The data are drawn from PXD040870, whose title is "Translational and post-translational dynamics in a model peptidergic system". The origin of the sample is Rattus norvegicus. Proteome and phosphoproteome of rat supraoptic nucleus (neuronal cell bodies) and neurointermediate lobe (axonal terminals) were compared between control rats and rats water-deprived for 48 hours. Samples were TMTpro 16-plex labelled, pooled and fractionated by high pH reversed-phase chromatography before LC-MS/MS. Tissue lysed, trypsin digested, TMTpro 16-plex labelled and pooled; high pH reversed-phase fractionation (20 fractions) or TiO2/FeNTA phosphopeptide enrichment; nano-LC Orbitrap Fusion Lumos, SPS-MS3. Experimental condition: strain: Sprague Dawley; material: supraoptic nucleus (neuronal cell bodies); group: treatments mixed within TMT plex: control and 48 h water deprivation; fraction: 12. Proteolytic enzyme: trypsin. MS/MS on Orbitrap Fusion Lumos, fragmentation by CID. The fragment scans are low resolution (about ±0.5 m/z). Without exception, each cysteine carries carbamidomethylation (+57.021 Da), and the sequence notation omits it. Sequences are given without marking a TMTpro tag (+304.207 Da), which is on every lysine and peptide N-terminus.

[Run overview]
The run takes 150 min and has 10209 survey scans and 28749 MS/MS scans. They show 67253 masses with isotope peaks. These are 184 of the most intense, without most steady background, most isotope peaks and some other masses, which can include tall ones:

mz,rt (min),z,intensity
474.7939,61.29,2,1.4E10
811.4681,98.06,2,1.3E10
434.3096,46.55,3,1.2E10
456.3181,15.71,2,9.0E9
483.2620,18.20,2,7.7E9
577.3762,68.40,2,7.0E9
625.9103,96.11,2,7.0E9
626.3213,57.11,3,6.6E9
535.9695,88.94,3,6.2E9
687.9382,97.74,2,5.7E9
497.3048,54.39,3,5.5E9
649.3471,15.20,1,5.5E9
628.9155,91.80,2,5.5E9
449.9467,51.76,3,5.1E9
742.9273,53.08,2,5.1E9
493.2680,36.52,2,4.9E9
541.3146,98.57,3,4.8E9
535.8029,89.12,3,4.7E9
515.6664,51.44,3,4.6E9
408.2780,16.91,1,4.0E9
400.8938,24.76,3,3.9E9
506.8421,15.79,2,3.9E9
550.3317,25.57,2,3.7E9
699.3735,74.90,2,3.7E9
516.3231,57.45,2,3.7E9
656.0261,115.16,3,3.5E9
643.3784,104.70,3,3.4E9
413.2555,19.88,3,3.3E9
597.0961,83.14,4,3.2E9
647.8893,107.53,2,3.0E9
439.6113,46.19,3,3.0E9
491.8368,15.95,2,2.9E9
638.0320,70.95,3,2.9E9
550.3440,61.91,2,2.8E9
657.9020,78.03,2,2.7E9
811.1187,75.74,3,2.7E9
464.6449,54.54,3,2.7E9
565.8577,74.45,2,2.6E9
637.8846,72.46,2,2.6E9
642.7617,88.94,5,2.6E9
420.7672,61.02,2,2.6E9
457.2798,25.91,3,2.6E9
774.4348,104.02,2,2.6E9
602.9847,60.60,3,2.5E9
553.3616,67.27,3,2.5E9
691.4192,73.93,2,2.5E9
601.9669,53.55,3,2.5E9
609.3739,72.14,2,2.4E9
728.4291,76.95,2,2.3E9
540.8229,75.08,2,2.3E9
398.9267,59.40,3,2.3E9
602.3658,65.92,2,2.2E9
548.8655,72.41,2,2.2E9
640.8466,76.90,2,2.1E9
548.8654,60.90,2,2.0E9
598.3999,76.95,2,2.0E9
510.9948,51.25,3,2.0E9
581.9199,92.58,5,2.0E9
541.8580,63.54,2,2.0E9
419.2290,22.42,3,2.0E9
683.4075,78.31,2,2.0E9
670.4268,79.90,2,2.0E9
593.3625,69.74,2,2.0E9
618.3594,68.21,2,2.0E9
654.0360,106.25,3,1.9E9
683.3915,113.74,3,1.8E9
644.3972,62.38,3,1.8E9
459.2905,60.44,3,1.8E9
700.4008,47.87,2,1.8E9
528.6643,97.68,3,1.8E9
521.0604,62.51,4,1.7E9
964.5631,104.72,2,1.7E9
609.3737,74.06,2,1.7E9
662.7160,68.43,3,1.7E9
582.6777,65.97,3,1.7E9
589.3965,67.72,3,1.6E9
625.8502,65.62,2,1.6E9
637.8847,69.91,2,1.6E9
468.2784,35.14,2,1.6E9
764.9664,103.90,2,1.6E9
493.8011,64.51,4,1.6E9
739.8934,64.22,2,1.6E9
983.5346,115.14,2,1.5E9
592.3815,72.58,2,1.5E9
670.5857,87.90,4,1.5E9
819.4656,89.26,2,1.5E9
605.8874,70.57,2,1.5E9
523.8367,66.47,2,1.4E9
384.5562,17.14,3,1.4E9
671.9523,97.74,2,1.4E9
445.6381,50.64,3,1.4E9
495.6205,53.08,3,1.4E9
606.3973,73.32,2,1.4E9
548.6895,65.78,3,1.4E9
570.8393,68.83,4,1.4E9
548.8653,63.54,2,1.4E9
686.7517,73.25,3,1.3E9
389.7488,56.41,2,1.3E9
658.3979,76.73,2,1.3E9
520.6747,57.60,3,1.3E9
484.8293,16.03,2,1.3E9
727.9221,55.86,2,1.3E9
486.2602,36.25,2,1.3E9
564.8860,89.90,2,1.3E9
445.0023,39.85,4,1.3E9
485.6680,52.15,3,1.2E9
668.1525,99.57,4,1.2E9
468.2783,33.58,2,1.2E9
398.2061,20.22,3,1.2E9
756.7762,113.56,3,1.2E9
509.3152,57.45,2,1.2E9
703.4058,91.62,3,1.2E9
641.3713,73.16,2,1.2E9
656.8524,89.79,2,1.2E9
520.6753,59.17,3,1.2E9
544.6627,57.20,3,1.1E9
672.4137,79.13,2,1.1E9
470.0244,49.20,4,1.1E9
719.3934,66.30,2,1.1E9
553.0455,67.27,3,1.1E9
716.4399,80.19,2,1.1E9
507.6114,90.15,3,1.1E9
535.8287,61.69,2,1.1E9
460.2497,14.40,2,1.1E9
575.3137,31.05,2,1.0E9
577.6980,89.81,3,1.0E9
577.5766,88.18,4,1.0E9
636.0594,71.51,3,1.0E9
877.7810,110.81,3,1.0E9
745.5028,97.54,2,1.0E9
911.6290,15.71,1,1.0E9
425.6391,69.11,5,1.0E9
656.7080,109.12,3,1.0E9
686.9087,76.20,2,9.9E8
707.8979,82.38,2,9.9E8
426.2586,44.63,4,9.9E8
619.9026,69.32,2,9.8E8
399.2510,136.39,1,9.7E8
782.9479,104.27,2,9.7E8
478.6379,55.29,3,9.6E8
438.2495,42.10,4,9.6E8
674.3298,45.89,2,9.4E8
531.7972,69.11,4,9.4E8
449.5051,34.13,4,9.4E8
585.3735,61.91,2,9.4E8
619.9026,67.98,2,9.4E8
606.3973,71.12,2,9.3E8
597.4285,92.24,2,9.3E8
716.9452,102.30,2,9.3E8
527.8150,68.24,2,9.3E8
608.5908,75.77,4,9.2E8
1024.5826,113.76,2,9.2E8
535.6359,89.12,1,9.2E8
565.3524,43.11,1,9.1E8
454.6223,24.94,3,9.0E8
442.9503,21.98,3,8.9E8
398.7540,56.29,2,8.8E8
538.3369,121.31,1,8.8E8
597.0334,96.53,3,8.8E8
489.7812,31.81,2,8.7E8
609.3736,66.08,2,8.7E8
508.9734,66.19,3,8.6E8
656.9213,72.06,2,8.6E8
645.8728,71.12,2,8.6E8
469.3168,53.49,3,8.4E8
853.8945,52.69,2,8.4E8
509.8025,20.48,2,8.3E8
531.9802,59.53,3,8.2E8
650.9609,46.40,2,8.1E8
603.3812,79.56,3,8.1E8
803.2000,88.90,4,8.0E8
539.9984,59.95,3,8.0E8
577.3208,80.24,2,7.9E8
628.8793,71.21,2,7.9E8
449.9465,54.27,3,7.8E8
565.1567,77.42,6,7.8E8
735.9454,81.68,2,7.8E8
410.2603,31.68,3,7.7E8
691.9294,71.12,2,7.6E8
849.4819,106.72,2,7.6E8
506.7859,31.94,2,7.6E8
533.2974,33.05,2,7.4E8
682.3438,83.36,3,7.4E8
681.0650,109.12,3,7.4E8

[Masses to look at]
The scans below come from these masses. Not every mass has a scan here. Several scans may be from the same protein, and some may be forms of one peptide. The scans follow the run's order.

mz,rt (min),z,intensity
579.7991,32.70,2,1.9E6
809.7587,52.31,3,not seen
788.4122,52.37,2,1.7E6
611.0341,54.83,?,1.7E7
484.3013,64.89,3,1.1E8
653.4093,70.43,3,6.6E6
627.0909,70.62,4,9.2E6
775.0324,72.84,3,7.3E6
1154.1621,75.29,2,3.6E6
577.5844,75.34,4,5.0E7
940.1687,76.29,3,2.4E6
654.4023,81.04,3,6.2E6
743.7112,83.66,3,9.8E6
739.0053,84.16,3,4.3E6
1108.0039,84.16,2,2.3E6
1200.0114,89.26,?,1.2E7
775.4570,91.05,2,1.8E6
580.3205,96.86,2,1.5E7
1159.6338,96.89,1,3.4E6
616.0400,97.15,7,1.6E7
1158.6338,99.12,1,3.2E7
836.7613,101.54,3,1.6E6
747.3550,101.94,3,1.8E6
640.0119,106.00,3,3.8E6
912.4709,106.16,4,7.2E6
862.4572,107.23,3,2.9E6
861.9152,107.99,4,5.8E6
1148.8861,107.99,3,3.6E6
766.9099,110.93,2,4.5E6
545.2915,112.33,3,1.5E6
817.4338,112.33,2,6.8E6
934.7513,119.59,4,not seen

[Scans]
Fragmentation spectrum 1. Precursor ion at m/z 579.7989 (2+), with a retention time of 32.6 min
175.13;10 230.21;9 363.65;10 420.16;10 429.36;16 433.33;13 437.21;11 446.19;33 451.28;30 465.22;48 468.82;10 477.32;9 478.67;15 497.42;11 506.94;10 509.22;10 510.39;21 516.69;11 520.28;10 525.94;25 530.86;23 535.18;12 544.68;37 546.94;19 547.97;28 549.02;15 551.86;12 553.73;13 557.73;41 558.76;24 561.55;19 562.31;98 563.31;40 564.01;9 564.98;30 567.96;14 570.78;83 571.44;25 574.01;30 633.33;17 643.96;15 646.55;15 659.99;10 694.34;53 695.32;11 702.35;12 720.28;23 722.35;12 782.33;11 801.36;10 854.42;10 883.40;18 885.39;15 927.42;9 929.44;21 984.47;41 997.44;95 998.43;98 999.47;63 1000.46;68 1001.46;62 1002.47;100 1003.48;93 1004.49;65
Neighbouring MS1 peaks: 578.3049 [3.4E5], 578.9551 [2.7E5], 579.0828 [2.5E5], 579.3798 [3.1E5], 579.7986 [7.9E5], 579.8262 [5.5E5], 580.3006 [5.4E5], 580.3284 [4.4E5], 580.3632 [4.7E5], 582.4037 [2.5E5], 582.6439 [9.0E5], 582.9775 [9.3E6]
Fragment assignments:
175.13  y_1 +R
694.34  y_6
465.22  b_1 +C
562.31  b_2 +P
633.33  b_3 +A
720.28  b_4 +S
883.40  b_5 +Y
984.47  b_6 +T
509.22  y_4-NH3
702.35  b_4-H2O
437.21  a_1
570.78  parent-H2O²⁺
563.31  b_2+i
695.32  y_6+i
Shortlist:
- CPASYTR [0.95]

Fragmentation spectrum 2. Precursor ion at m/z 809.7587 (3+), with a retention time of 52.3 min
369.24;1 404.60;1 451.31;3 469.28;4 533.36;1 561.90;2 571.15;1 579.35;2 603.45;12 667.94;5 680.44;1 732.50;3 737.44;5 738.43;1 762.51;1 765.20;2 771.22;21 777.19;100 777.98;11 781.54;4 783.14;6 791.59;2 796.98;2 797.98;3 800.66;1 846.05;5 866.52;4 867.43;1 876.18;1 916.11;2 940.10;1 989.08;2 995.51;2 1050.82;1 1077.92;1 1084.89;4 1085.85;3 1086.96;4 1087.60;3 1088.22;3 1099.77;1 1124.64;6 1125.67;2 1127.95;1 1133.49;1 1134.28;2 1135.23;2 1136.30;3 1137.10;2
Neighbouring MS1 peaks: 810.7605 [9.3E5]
Fragment assignments:
451.31  y_1 +K
866.52  y_5
995.51  y_6 +E
1124.64  y_7 +E
469.28  b_3²⁺ +KAE
781.54  b_9²⁺
989.08  b_13²⁺
791.59  b_2-NH3
603.45  b_7-H3PO4²⁺
667.94  b_8-H3PO4²⁺
732.50  b_9-H3PO4²⁺
777.19  parent-H3PO4³⁺
867.43  y_5+i
1125.67  y_7+i
Shortlist:
- KAEGAGT[Phospho]EEEGTQK [0.98]

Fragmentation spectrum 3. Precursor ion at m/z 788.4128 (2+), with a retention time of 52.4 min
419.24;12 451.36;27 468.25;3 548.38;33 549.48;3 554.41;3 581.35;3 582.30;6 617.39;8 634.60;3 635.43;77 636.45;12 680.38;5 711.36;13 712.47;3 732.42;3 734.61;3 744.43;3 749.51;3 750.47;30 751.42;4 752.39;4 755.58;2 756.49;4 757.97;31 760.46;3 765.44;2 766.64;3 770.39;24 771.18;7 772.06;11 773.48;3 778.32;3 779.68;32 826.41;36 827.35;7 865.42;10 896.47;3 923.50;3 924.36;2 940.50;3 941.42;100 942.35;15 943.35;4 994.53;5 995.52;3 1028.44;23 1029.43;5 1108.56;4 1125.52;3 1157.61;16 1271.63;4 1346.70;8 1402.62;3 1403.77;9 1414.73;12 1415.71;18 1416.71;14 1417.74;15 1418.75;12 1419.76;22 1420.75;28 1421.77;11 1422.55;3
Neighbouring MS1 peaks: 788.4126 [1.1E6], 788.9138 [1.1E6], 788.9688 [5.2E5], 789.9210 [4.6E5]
Fragment assignments:
451.36  y_1 +K
548.38  y_2 +P
635.43  y_3 +S
750.47  y_4 +D
865.42  y_5 +D
994.53  y_6 +E
1157.61  y_7 +Y
419.24  b_1 +N
582.30  b_2 +Y
711.36  b_3 +E
826.41  b_4 +D
941.42  b_5 +D
1028.44  b_6 +S
1125.52  b_7 +P
617.39  y_3-H2O
732.42  y_4-H2O
923.50  b_5-H2O
1108.56  b_7-NH3
554.41  a_2
779.68  parent-H2O²⁺
549.48  y_2+i
636.45  y_3+i
712.47  b_3+i
751.42  y_4+i
827.35  b_4+i
942.35  b_5+i
995.52  y_6+i
1029.43  b_6+i
Shortlist:
- NYEDDSPK [0.99]

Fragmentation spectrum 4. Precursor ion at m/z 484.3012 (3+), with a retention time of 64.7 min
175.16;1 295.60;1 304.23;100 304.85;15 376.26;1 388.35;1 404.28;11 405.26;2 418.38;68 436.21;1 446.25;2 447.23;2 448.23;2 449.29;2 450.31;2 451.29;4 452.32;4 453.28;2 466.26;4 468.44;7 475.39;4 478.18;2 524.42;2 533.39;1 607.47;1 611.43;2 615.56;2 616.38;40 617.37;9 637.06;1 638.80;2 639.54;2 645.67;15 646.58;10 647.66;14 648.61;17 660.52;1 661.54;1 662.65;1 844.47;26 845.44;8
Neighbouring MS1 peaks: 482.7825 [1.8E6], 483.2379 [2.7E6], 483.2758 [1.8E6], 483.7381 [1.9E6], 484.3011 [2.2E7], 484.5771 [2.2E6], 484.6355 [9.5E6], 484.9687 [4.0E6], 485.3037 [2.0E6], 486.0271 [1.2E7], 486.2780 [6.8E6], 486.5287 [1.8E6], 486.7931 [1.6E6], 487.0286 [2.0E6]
Fragment assignments:
304.23  y_2²⁺ +KR
418.38  y_4²⁺ +LD
524.42  y_6²⁺ +PD
404.28  b_1 +V
616.38  b_3 +PD
844.47  b_5 +LD
638.80  b_6²⁺ +K
405.26  b_1+i
617.37  b_3+i
845.44  b_5+i
Shortlist:
- VPDLDKR [0.98]

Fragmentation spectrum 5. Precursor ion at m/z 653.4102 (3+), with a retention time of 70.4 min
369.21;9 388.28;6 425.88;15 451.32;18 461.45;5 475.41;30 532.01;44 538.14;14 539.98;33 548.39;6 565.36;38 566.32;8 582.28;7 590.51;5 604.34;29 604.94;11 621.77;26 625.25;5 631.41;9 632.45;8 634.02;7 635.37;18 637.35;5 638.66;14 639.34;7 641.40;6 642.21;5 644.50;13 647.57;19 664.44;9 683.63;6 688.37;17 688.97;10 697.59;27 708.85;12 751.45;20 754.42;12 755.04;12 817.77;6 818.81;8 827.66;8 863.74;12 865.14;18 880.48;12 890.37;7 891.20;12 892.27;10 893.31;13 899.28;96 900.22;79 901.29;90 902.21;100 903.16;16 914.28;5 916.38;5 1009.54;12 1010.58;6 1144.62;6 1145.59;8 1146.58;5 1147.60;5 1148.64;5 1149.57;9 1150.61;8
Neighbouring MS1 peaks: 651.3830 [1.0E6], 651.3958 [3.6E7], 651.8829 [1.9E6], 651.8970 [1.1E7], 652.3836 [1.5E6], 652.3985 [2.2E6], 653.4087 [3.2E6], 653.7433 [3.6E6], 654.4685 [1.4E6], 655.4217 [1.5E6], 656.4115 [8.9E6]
Fragment assignments:
451.32  y_1 +K
565.36  y_2 +N
664.44  y_3 +V
751.45  y_4 +S
880.48  y_5 +E
1009.54  y_6 +E
369.21  b_1²⁺ +K
425.88  b_2²⁺ +L
475.41  b_3²⁺ +V
539.98  b_4²⁺ +E
604.34  b_5²⁺ +E
697.59  b_7²⁺ +SV
754.42  b_8²⁺ +N
548.39  y_2-NH3
688.37  b_7-H2O²⁺
566.32  y_2+i
1010.58  y_6+i
Shortlist:
- KLVEESVNK [0.99]

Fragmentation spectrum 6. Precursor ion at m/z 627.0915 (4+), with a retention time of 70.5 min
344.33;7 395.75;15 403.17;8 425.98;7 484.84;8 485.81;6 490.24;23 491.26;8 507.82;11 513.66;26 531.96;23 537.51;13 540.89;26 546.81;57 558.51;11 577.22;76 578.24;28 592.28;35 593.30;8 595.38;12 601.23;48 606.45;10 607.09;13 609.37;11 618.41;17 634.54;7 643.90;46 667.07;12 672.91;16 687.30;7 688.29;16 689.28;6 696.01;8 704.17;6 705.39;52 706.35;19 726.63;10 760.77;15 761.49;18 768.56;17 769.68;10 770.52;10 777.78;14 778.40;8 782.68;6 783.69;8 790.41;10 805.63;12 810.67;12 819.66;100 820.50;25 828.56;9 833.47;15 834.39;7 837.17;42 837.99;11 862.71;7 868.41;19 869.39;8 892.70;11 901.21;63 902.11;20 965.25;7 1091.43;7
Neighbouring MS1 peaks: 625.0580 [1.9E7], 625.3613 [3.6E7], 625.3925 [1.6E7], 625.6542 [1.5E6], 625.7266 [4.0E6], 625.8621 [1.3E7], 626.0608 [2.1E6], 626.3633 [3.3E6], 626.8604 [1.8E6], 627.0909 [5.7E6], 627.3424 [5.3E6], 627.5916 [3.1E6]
Fragment assignments:
403.17  y_3 +IDR
490.24  y_4 +S
577.22  y_5 +S
868.41  y_7 +YQ
768.56  y_13²⁺
837.17  y_14²⁺ +H
558.51  y_14³⁺
592.28  b_3 +SSI
833.47  b_5 +LQ
726.63  b_10²⁺
819.66  b_12²⁺ +SV
546.81  b_12³⁺
965.25  b_14²⁺ +YQ
643.90  b_14³⁺
687.30  y_6-H2O
688.29  y_6-NH3
810.67  b_12-H2O²⁺
601.23  y_15³⁺ or b_13³⁺
705.39  b_4 or y_6
901.21  b_13²⁺ or y_15²⁺
491.26  y_4+i
578.24  y_5+i
593.30  b_3+i
689.28  y_6-NH3+i
834.39  b_5+i
869.39  y_7+i
Shortlist:
- SSILQHERPVSVYQSSIDR [0.99]

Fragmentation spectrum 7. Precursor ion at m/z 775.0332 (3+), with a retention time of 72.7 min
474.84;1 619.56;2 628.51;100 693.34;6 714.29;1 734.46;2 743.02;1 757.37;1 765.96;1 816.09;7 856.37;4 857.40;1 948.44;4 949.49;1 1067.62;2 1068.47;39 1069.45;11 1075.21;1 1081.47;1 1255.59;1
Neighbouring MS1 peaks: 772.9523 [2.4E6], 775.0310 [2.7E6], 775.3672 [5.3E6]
Fragment assignments:
714.29  y_6
948.44  y_8 +PH
1255.59  y_11 +PPL
628.51  y_11²⁺
816.09  y_14²⁺ +YPD
693.34  b_4
856.37  b_5 +Y
1068.47  b_7 +PD
857.40  b_5+i
949.49  y_8+i
1069.45  b_7+i
Shortlist:
- GSEDYPDPPLPHSYSSDR [0.90]

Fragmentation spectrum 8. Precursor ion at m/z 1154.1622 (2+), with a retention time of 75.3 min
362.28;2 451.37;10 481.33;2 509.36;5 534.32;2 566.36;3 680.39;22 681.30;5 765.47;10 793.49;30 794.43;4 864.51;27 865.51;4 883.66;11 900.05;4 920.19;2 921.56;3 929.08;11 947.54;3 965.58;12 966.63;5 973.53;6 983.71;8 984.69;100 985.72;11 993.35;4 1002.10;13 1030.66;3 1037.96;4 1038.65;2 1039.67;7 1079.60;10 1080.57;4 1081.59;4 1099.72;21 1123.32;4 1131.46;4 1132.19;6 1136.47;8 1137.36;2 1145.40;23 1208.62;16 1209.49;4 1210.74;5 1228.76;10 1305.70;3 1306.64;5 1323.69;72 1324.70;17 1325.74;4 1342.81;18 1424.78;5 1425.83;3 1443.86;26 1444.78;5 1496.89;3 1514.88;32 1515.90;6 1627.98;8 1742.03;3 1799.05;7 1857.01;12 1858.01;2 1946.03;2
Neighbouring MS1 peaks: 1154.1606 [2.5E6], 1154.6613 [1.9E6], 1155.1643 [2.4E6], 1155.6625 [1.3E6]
Fragment assignments:
451.37  y_1 +K
883.66  y_2 +K
984.69  y_3 +T
1099.72  y_4 +D
1228.76  y_5 +E
1342.81  y_6 +N
1443.86  y_7 +T
1514.88  y_8 +A
1627.98  y_9 +I
1742.03  y_10 +N
1799.05  y_11 +G
900.05  y_11²⁺
1946.03  y_12 +F
973.53  y_12²⁺
362.28  b_1 +G
509.36  b_2 +F
566.36  b_3 +G
680.39  b_4 +N
793.49  b_5 +I
864.51  b_6 +A
965.58  b_7 +T
1079.60  b_8 +N
1208.62  b_9 +E
1323.69  b_10 +D
1424.78  b_11 +T
1857.01  b_12 +K
929.08  b_12²⁺
1210.74  y_5-H2O
1496.89  y_8-H2O
947.54  b_7-H2O
1305.70  b_10-H2O
1306.64  b_10-NH3
481.33  a_2
765.47  a_5
1145.40  parent-H2O²⁺
681.30  b_4+i
794.43  b_5+i
865.51  b_6+i
985.72  y_3+i
1080.57  b_8+i
1209.49  b_9+i
1324.70  b_10+i
1444.78  y_7+i
1515.90  y_8+i
1858.01  b_12+i
Shortlist:
- GFGNIATNEDTKK [0.99]

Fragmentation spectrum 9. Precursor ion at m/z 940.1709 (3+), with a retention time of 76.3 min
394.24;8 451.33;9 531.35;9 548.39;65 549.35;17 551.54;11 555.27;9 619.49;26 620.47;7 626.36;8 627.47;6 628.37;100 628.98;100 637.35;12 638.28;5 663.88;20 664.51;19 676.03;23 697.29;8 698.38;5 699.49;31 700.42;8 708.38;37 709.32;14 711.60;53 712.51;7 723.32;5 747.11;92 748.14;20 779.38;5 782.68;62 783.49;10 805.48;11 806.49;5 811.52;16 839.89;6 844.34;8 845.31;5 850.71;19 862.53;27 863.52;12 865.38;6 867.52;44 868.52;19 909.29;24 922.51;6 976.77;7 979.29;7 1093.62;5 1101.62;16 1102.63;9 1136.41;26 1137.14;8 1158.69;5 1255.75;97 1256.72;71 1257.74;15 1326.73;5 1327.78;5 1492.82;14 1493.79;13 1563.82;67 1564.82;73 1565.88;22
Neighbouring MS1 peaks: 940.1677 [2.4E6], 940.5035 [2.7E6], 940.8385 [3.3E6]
Fragment assignments:
451.33  y_1 +K
548.39  y_2 +P
619.49  y_3 +A
805.48  y_5 +GE
862.53  y_6 +G
1101.62  y_9 +PAA
551.54  y_9²⁺
1158.69  y_10 +G
1255.75  y_11 +P
1326.73  y_12 +A
663.88  y_12²⁺
976.77  y_18²⁺
531.35  b_2 +PE
628.37  b_3 +P
867.52  b_6 +APA
1093.62  b_8 +PE
676.03  b_10²⁺ +QE
711.60  b_11²⁺ +A
1492.82  b_12 +A
747.11  b_12²⁺
1563.82  b_13 +A
782.68  b_13²⁺
979.29  b_18²⁺
850.71  b_15-H2O²⁺
699.49  y_13²⁺ or b_4
549.35  y_2+i
620.47  y_3+i
806.49  y_5+i
868.52  b_6+i
1102.63  y_9+i
1256.72  y_11+i
1327.78  y_12+i
1493.79  b_12+i
1564.82  b_13+i
Shortlist:
- PEPAPAPEQEAAAPGPAAGGEAPK [0.99]

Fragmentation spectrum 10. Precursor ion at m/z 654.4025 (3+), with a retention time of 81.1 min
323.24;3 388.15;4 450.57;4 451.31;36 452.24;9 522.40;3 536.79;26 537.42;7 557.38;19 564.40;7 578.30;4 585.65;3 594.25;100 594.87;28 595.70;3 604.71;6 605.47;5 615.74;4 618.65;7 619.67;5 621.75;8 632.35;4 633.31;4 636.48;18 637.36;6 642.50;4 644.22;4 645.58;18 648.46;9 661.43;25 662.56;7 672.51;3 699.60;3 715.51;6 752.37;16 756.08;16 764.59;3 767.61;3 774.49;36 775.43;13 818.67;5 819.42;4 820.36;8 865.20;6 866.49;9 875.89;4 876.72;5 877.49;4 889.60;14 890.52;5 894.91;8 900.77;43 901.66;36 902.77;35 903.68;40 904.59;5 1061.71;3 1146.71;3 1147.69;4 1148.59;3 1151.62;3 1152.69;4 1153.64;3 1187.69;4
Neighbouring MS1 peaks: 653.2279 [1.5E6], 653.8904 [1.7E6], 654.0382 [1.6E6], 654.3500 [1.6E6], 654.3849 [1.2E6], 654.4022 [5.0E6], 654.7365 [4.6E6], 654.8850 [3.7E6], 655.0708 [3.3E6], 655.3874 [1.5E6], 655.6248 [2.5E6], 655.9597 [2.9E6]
Fragment assignments:
451.31  y_1 +K
564.40  y_2 +I
661.43  y_3 +P
774.49  y_4 +L
889.60  y_5 +D
1061.71  y_7 +GD
536.79  b_4²⁺
1187.69  b_5 +D
594.25  b_5²⁺
756.08  b_8²⁺ +LPI
648.46  parent-H2O³⁺
452.24  y_1+i
662.56  y_3+i
775.43  y_4+i
890.52  y_5+i
Shortlist:
- KYGDDLPIK [0.99]

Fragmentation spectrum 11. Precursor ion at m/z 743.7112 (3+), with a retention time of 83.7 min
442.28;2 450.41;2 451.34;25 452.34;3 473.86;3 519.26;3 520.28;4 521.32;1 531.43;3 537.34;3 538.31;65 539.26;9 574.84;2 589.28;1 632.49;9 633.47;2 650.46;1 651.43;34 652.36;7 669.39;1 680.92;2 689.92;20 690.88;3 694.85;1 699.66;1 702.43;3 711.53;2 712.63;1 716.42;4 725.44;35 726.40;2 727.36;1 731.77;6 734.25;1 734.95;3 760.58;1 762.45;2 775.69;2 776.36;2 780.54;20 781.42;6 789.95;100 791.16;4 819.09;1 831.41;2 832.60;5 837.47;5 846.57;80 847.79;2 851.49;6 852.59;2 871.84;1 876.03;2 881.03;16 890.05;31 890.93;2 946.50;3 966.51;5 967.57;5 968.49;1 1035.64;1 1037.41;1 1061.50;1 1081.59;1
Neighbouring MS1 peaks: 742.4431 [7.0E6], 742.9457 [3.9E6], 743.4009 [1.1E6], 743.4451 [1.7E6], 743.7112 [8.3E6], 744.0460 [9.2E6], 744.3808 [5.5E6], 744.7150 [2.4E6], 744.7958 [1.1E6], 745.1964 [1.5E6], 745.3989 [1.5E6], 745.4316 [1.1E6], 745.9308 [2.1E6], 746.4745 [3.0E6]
Fragment assignments:
451.34  y_1 +K
538.31  y_2 +S
651.43  y_3 +L
780.54  y_4 +E
851.49  y_5 +A
966.51  y_6 +D
702.43  b_3 +HFL
831.41  b_4 +E
946.50  b_5 +D
473.86  b_5²⁺
531.43  b_6²⁺ +N[Deamidated]
632.49  b_8²⁺ +SD
689.92  b_9²⁺ +D
725.44  b_10²⁺ +A
789.95  b_11²⁺ +E
846.57  b_12²⁺ +L
890.05  b_13²⁺ +S
520.28  y_2-H2O
881.03  b_13-H2O²⁺
452.34  y_1+i
521.32  y_2-H2O+i
539.26  y_2+i
652.36  y_3+i
781.42  y_4+i
852.59  y_5+i
Shortlist:
- HFLEDN[Deamidated]SDDAELSK [0.98]

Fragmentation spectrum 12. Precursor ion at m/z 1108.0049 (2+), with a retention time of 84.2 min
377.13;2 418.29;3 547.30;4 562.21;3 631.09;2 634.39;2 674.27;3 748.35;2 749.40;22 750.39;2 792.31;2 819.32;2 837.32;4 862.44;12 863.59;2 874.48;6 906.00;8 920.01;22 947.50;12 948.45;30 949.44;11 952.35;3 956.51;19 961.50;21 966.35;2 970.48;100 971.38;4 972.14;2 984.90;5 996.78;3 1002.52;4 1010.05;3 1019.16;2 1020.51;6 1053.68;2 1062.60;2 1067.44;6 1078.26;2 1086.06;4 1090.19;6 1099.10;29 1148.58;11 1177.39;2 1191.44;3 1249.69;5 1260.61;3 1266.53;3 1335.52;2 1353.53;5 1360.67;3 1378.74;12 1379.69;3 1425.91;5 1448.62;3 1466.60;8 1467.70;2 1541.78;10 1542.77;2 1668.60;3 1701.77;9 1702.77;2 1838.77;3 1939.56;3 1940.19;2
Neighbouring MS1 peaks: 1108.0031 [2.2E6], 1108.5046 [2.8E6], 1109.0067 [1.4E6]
Fragment assignments:
377.13  y_3 +TPC
674.27  y_5 +CH
837.32  y_6 +Y
966.35  y_7 +E
1067.44  y_8 +T
1266.53  y_10 +AQ
1353.53  y_11 +S
1466.60  y_12 +I
1668.60  y_14 +SD
418.29  b_1 +L
547.30  b_2 +E
634.39  b_3 +S
749.40  b_4 +D
862.44  b_5 +I
1020.51  b_7 +SA
1148.58  b_8 +Q
1249.69  b_9 +T
1378.74  b_10 +E
1541.78  b_11 +Y
1701.77  b_12 +C
1838.77  b_13 +H
920.01  b_13²⁺
970.48  b_14²⁺ +T
819.32  y_6-H2O
948.45  y_7-H2O
1177.39  y_9-H2O
1335.52  y_11-H2O
1448.62  y_12-H2O
1002.52  b_7-H2O
1360.67  b_10-H2O
961.50  b_14-H2O²⁺
1099.10  parent-H2O²⁺
750.39  b_4+i
863.59  b_5+i
1379.69  b_10+i
1467.70  y_12+i
1542.77  b_11+i
1702.77  b_12+i
Shortlist:
- LESDISAQTEYCHTPC [0.99]

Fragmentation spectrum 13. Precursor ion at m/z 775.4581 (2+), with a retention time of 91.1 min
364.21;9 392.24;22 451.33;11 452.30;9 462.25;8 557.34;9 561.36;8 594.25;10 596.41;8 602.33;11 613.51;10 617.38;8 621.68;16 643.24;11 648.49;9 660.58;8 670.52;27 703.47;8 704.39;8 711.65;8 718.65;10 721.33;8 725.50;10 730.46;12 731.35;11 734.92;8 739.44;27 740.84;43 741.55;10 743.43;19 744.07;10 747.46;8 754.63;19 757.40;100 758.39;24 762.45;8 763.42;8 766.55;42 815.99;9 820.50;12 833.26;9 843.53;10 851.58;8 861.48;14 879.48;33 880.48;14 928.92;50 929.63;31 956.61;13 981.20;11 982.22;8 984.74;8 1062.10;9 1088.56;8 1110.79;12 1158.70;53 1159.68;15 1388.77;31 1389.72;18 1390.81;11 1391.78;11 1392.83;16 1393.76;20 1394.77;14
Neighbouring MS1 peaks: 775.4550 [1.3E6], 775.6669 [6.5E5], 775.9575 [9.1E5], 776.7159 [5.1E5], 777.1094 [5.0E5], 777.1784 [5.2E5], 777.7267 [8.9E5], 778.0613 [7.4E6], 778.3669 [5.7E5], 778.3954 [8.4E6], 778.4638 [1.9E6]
Fragment assignments:
594.25  y_5
820.50  y_7 +LI
1158.70  y_10 +PQL
392.24  b_1 +S
617.38  b_3 +PQ
730.46  b_4 +L
843.53  b_5 +L
956.61  b_6 +I
364.21  a_1
766.55  parent-H2O²⁺
1159.68  y_10+i
Shortlist:
- SPQLLIYAANR [0.90]

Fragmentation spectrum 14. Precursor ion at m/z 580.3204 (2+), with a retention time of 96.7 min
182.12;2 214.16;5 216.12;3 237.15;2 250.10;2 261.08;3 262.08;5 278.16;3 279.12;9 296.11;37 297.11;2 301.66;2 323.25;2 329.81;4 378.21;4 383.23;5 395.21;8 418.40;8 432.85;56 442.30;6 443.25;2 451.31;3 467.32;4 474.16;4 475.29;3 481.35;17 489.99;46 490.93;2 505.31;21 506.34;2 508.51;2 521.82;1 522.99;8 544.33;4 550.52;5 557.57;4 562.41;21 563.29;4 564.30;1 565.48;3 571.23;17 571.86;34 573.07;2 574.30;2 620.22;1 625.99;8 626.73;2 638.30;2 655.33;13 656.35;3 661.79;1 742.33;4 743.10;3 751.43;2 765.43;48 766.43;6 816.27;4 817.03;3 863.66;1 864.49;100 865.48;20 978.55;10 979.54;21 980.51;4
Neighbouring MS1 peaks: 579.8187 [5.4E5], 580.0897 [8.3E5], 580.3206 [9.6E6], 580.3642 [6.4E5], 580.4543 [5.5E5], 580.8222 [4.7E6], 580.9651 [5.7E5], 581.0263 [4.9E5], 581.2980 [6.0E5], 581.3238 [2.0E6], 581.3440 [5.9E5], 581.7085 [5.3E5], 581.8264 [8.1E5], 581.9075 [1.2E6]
Fragment assignments:
182.12  y_1 +Y
296.11  y_2 +N
395.21  y_3 +V
655.33  y_5 +PY
742.33  y_6 +S
418.40  b_1 +L
505.31  b_2 +S
765.43  b_4 +PY
864.49  b_5 +V
978.55  b_6 +N
278.16  y_2-H2O
279.12  y_2-NH3
378.21  y_3-NH3
571.23  parent-H2O²⁺
506.34  b_2+i
656.35  y_5+i
766.43  b_4+i
865.48  b_5+i
Shortlist:
- LSPYVNY [0.98]

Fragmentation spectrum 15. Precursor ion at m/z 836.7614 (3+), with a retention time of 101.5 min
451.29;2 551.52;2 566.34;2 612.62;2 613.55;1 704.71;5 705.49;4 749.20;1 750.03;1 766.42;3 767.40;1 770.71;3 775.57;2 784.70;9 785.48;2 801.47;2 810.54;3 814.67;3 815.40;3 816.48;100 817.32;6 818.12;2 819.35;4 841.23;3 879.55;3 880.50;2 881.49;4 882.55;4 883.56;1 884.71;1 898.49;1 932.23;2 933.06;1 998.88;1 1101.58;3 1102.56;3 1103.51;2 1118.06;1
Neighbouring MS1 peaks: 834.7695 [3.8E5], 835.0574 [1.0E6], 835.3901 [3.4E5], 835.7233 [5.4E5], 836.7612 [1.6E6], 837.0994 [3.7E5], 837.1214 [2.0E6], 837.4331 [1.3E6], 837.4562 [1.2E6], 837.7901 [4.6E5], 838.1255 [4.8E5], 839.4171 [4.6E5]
Fragment assignments:
451.29  y_1 +K
784.70  y_3 +WF
881.49  y_4 +P
704.71  y_9²⁺
1101.58  b_7
814.67  b_12²⁺
766.42  y_3-H2O
816.48  y_11-H2O²⁺
767.40  y_3-H2O+i
Shortlist:
- HGDNMLEPSPNMPWFK [0.55]

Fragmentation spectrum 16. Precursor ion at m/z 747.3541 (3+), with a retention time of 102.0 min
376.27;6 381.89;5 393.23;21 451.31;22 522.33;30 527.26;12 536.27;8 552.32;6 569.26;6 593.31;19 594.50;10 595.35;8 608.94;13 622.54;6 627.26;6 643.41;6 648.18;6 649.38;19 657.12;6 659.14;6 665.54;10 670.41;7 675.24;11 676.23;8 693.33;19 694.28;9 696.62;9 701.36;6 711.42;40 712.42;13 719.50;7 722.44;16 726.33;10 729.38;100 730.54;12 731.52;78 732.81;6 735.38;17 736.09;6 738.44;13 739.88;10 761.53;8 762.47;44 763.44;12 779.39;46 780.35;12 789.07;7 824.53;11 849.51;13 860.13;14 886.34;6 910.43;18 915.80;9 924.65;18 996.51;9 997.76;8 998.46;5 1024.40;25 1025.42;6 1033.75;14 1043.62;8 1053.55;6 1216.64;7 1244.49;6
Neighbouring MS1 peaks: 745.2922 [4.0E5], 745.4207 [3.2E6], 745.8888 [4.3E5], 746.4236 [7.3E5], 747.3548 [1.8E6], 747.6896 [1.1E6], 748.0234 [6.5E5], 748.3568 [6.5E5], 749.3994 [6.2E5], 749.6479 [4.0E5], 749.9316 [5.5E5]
Fragment assignments:
393.23  y_3 +FAR
522.33  y_4 +E
593.31  y_5 +A
722.44  y_6 +E
779.39  y_7 +G
910.43  y_8 +M
1024.40  y_9 +N
1244.49  y_11 +GY
696.62  y_12²⁺ +M[Oxidation]
739.88  y_13²⁺ +S
376.27  b_1 +A
536.27  b_2 +C
649.38  b_3 +L
762.47  b_4 +I
849.51  b_5 +S
996.51  b_6 +M[Oxidation]
1053.55  b_7 +G
1216.64  b_8 +Y
608.94  b_8²⁺
731.52  b_10²⁺ +NM
824.53  b_12²⁺ +GE
860.13  b_13²⁺ +A
924.65  b_14²⁺ +E
1033.75  b_16²⁺ +FA
763.44  b_4+i
780.35  y_7+i
1025.42  y_9+i
Shortlist:
- ACLISM[Oxidation]GYNMGEAEFAR [0.99]

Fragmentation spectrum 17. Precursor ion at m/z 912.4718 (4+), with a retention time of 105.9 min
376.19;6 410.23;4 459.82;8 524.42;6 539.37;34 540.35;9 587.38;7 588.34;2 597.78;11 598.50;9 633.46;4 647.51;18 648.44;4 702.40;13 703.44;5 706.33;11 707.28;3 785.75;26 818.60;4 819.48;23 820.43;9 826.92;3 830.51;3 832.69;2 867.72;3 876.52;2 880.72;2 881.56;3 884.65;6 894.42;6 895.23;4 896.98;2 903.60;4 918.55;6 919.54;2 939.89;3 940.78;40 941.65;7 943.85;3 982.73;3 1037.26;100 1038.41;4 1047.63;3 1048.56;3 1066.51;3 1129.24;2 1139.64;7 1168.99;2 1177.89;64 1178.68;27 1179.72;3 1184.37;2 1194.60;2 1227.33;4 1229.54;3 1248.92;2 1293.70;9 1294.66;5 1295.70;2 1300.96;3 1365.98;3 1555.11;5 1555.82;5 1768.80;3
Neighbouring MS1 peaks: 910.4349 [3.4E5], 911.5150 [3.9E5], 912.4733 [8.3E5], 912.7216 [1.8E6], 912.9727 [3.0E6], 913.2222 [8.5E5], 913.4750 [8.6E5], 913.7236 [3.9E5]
Fragment assignments:
539.37  y_5
702.40  y_6 +Y
830.51  y_7 +Q
884.65  y_15²⁺
1129.24  y_17²⁺ +GK
1177.89  y_18²⁺ +P
785.75  y_18³⁺
1227.33  y_19²⁺ +V
706.33  b_5
819.48  b_6 +I
918.55  b_7 +V
1047.63  b_8 +E
1194.60  b_9 +M[Oxidation]
597.78  b_9²⁺
1293.70  b_10 +V
647.51  b_10²⁺
940.78  b_13²⁺ +PGK
1184.37  b_17²⁺
826.92  y_14-H2O²⁺
540.35  y_5+i
703.44  y_6+i
707.28  b_5+i
820.43  b_6+i
919.54  b_7+i
1294.66  b_10+i
Shortlist:
- SGDAAIVEM[Oxidation]VPGKPMCVESFSQYPPLGR [0.99]

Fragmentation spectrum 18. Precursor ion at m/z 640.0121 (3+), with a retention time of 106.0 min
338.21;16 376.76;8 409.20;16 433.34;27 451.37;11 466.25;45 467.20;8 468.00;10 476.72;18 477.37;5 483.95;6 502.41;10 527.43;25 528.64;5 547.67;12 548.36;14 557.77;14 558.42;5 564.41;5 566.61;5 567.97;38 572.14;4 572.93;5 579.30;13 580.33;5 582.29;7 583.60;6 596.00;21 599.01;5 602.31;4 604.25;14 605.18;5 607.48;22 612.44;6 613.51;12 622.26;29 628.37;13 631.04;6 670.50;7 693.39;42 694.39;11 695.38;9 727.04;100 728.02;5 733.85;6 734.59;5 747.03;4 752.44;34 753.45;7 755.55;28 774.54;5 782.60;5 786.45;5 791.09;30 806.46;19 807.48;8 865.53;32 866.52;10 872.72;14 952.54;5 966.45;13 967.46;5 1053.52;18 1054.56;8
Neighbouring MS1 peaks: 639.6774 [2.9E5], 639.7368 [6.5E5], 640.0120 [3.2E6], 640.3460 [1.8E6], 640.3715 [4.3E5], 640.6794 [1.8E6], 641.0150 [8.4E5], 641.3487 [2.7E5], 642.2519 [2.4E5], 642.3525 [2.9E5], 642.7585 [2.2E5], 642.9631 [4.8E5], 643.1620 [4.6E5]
Fragment assignments:
338.21  y_2 +YR
409.20  y_3 +A
466.25  y_4 +G
579.30  y_5 +L
693.39  y_6 +N
806.46  y_7 +I
966.45  y_8 +C
483.95  y_8²⁺
1053.52  y_9 +S
527.43  y_9²⁺
612.44  y_11²⁺ +GI
582.29  b_2 +YN
752.44  b_4 +LG
376.76  b_4²⁺
865.53  b_5 +I
952.54  b_6 +S
613.51  b_8²⁺ +CI
670.50  b_9²⁺ +N
727.04  b_10²⁺ +L
755.55  b_11²⁺ +G
791.09  b_12²⁺ +A
872.72  b_13²⁺ +Y
564.41  b_2-H2O
467.20  y_4+i
580.33  y_5+i
694.39  y_6+i
753.45  b_4+i
807.48  y_7+i
866.52  b_5+i
967.46  y_8+i
1054.56  y_9+i
Shortlist:
- YNLGISCINLGAYR [0.99]

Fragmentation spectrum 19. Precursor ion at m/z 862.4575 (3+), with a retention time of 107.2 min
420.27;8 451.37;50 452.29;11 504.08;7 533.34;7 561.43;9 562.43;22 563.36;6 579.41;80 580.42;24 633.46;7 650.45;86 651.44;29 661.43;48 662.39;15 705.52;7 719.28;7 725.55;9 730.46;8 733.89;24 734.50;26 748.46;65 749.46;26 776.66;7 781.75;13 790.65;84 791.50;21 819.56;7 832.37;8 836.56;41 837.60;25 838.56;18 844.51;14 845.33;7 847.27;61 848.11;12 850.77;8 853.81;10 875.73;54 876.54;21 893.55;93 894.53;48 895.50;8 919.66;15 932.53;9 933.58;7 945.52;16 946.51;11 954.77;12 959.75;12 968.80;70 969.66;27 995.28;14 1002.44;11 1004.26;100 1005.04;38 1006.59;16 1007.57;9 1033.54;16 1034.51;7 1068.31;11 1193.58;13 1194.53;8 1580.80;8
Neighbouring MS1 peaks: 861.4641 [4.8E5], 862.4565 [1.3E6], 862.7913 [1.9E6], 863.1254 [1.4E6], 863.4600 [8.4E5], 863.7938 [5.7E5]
Fragment assignments:
451.37  y_1 +K
579.41  y_2 +Q
650.45  y_3 +A
836.56  y_4 +W
893.55  y_5 +G
1006.59  y_6 +L
504.08  y_6²⁺
919.66  y_14²⁺
420.27  b_1 +D
533.34  b_2 +L
661.43  b_3 +Q
748.46  b_4 +S
932.53  b_6 +PS
1033.54  b_7 +T
1193.58  b_8 +C
705.52  b_10²⁺ +SE
733.89  b_11²⁺ +G
790.65  b_12²⁺ +L
847.27  b_13²⁺ +L
875.73  b_14²⁺ +G
968.80  b_15²⁺ +W
1004.26  b_16²⁺ +A
1068.31  b_17²⁺ +Q
561.43  y_2-H2O
562.43  y_2-NH3
819.56  y_4-NH3
730.46  b_4-H2O
959.75  b_15-H2O²⁺
995.28  b_16-H2O²⁺
452.29  y_1+i
563.36  y_2-NH3+i
580.42  y_2+i
651.44  y_3+i
662.39  b_3+i
749.46  b_4+i
837.60  y_4+i
894.53  y_5+i
1007.57  y_6+i
1034.51  b_7+i
1194.53  b_8+i
Shortlist:
- DLQSPSTCSEGLLGWAQK [0.99]

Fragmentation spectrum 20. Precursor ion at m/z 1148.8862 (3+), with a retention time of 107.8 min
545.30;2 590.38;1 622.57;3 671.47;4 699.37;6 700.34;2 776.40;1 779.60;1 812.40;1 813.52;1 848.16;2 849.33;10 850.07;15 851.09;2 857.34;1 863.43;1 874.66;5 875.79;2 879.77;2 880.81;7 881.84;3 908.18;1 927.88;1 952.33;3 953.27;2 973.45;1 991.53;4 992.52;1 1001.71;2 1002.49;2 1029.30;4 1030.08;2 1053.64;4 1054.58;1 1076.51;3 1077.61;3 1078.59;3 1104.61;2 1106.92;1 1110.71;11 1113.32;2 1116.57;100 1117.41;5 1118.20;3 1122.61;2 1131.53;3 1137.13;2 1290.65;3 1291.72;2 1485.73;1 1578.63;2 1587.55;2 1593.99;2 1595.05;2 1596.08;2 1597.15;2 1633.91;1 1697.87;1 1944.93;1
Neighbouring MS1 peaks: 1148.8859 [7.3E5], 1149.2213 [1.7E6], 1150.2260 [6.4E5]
Fragment assignments:
699.37  y_6
1076.51  y_9 +PLS[Phospho]
671.47  y_12²⁺ +PPA
991.53  b_6
1290.65  b_9 +PSD
849.33  y_7-NH3
622.57  y_12-H3PO4²⁺
1029.30  y_18-H3PO4²⁺
1116.57  parent-H3PO4³⁺
700.34  y_6+i
992.52  b_6+i
1291.72  b_9+i
Shortlist:
- ATLWSQPSDSQQYFCPPAPLS[Phospho]PSSRPR [0.85]
- ATLWSQPSDSQQYFCPPAPLSPSS[Phospho]RPR [0.05]
- ATLWSQPSDSQQYFCPPAPLSPS[Phospho]SRPR [0.05]

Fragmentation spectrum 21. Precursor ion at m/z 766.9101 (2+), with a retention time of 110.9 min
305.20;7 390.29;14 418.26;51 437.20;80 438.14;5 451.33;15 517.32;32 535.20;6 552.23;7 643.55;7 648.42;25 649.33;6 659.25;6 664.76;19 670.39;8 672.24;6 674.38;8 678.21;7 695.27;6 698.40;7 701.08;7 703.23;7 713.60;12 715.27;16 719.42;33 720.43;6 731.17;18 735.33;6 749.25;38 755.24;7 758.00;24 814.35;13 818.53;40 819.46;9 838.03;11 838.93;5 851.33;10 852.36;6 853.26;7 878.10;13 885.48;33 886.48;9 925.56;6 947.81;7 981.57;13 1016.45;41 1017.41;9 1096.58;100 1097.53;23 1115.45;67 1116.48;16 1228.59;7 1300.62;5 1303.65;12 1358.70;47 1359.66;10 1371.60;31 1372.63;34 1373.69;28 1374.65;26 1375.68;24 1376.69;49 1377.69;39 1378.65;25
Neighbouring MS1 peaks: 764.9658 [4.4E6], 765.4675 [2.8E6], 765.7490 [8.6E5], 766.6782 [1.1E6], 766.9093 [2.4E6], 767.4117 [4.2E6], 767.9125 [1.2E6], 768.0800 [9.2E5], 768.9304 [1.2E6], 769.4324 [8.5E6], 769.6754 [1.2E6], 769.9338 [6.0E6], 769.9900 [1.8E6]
Fragment assignments:
437.20  y_3 +FDR
552.23  y_4 +D
715.27  y_5 +Y
814.35  y_6 +V
885.48  y_7 +A
1016.45  y_8 +M
1115.45  y_9 +V
418.26  b_1 +L
517.32  b_2 +V
648.42  b_3 +M
719.42  b_4 +A
818.53  b_5 +V
981.57  b_6 +Y
1096.58  b_7 +D
1358.70  b_9 +FD
535.20  y_4-NH3
698.40  y_5-NH3
390.29  a_1
758.00  parent-H2O²⁺
438.14  y_3+i
649.33  b_3+i
720.43  b_4+i
819.46  b_5+i
886.48  y_7+i
1017.41  y_8+i
1116.48  y_9+i
1359.66  b_9+i
Shortlist:
- LVMAVYDFDR [0.99]

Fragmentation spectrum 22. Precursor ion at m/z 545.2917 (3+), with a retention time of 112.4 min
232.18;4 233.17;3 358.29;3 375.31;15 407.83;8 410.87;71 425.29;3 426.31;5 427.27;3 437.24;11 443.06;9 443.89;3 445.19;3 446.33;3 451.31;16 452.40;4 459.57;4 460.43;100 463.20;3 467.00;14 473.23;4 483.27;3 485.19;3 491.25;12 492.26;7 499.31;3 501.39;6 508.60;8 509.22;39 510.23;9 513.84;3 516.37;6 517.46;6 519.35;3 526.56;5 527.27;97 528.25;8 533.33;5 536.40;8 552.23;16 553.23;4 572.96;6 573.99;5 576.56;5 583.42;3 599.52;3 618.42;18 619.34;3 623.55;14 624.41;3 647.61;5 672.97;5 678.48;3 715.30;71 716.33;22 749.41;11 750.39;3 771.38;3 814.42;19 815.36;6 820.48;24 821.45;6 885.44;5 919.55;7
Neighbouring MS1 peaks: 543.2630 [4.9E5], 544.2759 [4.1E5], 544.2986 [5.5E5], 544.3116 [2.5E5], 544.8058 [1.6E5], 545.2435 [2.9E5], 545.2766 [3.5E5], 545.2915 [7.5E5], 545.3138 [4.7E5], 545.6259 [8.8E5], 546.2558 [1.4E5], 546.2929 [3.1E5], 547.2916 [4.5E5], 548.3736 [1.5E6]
Relative to scan 21, this peptide measures about 101.05 Da heavier. Recurring here: scan 21's y_3, y_4, y_5, y_6 and y_7. Moved by the same mass: that scan's b_1 to 519.35 (b_2 here), b_2 to 618.42 (b_3 here), b_3 to 749.41 (b_4 here), b_4 to 820.48 (b_5 here), b_5 to 919.55 (b_6 here).
Fragment assignments:
437.24  y_3 +FDR
552.23  y_4 +D
715.30  y_5 +Y
358.29  y_5²⁺
814.42  y_6 +V
407.83  y_6²⁺
885.44  y_7 +A
443.06  y_7²⁺
509.22  y_8²⁺ +M
519.35  b_2 +TL
618.42  b_3 +V
749.41  b_4 +M
375.31  b_4²⁺
820.48  b_5 +A
410.87  b_5²⁺
919.55  b_6 +V
460.43  b_6²⁺
451.31  b_6-H2O²⁺
491.25  a_2
553.23  y_4+i
619.34  b_3+i
716.33  y_5+i
750.39  b_4+i
815.36  y_6+i
821.45  b_5+i
Shortlist:
- TLVMAVYDFDR [0.99]

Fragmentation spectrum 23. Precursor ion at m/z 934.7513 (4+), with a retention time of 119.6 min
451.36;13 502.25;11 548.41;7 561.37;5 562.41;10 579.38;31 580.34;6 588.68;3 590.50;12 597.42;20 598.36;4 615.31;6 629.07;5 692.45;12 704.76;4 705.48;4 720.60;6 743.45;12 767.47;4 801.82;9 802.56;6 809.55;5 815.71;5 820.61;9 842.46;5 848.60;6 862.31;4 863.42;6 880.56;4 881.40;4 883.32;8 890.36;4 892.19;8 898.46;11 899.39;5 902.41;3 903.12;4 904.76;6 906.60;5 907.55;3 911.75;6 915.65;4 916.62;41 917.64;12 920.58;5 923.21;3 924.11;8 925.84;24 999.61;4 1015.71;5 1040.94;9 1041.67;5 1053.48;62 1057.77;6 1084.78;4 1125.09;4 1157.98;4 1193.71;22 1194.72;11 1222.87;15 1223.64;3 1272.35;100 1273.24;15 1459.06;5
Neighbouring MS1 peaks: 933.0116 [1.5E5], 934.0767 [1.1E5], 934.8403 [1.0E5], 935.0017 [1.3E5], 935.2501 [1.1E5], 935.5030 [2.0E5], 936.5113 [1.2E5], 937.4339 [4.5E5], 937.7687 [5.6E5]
Fragment assignments:
451.36  y_1 +K
579.38  y_2 +Q
692.45  y_3 +I
820.61  y_4 +Q
1193.71  y_7 +PFE
597.42  y_7²⁺
590.50  b_5²⁺
720.60  b_7²⁺ +PY
801.82  b_8²⁺ +Y
924.11  b_10²⁺ +N[Deamidated]E
1040.94  b_12²⁺ +SF
1084.78  b_13²⁺ +S
1222.87  b_15²⁺ +FE
1272.35  b_16²⁺ +V
561.37  y_2-H2O
562.41  y_2-NH3
580.34  y_2+i
1194.72  y_7+i
Shortlist:
- KNTLNPYYN[Deamidated]ESFSFEVPFEQIQK [0.70]
- KNTLN[Deamidated]PYYNESFSFEVPFEQIQK [0.10]
- KN[Deamidated]TLNPYYNESFSFEVPFEQIQK [0.10]

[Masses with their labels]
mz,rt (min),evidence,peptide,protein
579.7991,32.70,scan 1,CPASYTR,Sorbs2
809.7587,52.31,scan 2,KAEGAGT[Phospho]EEEGTQK,Basp1
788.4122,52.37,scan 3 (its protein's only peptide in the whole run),NYEDDSPK,Coagulation factor V (A0A0G2K3W2) (rests on one peptide)
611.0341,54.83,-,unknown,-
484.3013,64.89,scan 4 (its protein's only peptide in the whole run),VPDLDKR,Gabarapl1 (rests on one peptide)
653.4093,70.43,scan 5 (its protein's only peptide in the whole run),KLVEESVNK,R3hdm2 (rests on one peptide)
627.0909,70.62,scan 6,SSILQHERPVSVYQSSIDR,Sorbs2
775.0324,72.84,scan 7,GSEDYPDPPLPHSYSSDR,Sorbs2
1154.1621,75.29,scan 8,GFGNIATNEDTKK,Fgb
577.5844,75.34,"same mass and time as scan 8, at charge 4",GFGNIATNEDTKK,Fgb
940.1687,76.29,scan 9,PEPAPAPEQEAAAPGPAAGGEAPK,Basp1
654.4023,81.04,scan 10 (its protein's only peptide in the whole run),KYGDDLPIK,Exd2 (rests on one peptide)
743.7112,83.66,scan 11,HFLEDN[Deamidated]SDDAELSK,Septin4
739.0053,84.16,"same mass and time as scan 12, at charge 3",LESDISAQTEYCHTPC,Fgb
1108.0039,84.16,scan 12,LESDISAQTEYCHTPC,Fgb
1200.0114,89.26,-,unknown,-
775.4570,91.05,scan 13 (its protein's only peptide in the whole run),SPQLLIYAANR,Ig-like domain-containing protein (A0ABK0L6V6) (rests on one peptide)
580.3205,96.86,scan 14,LSPYVNY,Nfasc (or a close relative)
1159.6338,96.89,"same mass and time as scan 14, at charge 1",LSPYVNY,Nfasc (or a close relative)
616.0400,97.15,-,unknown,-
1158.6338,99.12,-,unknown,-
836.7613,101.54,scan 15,HGDNMLEPSPNMPWFK (uncertain),"Eef1a2, if the peptide is right"
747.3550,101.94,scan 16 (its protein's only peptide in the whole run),ACLISM[Oxidation]GYNMGEAEFAR,Actn1 (rests on one peptide)
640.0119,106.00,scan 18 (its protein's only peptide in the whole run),YNLGISCINLGAYR,Pex5l (rests on one peptide)
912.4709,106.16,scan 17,SGDAAIVEM[Oxidation]VPGKPMCVESFSQYPPLGR,Eef1a2
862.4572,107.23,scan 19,DLQSPSTCSEGLLGWAQK,Tnks1bp1
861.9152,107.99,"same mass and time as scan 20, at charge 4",ATLWSQPSDSQQYFCPPAPLS[Phospho]PSSRPR (site uncertain),Septin4
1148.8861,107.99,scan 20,ATLWSQPSDSQQYFCPPAPLS[Phospho]PSSRPR (site uncertain),Septin4
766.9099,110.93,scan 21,LVMAVYDFDR,Syt1 (or a close relative)
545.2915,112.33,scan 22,TLVMAVYDFDR,Syt1
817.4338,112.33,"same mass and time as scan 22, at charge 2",TLVMAVYDFDR,Syt1
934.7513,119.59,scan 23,KNTLNPYYN[Deamidated]ESFSFEVPFEQIQK (site uncertain),Syt1

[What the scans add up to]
- Scans 1, 6 and 7: 3 peptides of Sorbin and SH3 domain-containing protein 2 (Sorbs2, O35413). These scans cover residues 315-333, 755-761 and 1099-1116 of its 1196 residues.
- Scans 2 and 9: 2 peptides of Brain acid soluble protein 1 (Basp1, Q05175). These scans cover residues 25-38 and 99-122 of its 220 residues.
- Scans 8 and 12: 2 peptides of Fibrinogen beta chain (Fgb, P14480). These scans cover residues 200-215 and 290-302 of its 479 residues.
- Scans 11 and 20: 2 peptides of Septin-4 (Septin4, A0A096MJN4). These scans cover residues 4-17 and 61-87 of its 459 residues.
- Scans 21, 22 and 23: 3 peptides of Synaptotagmin-1 (Syt1, P21707). These scans cover residues 223-233 and 332-354 of its 421 residues. 1 of the peptides could also come from a close relative.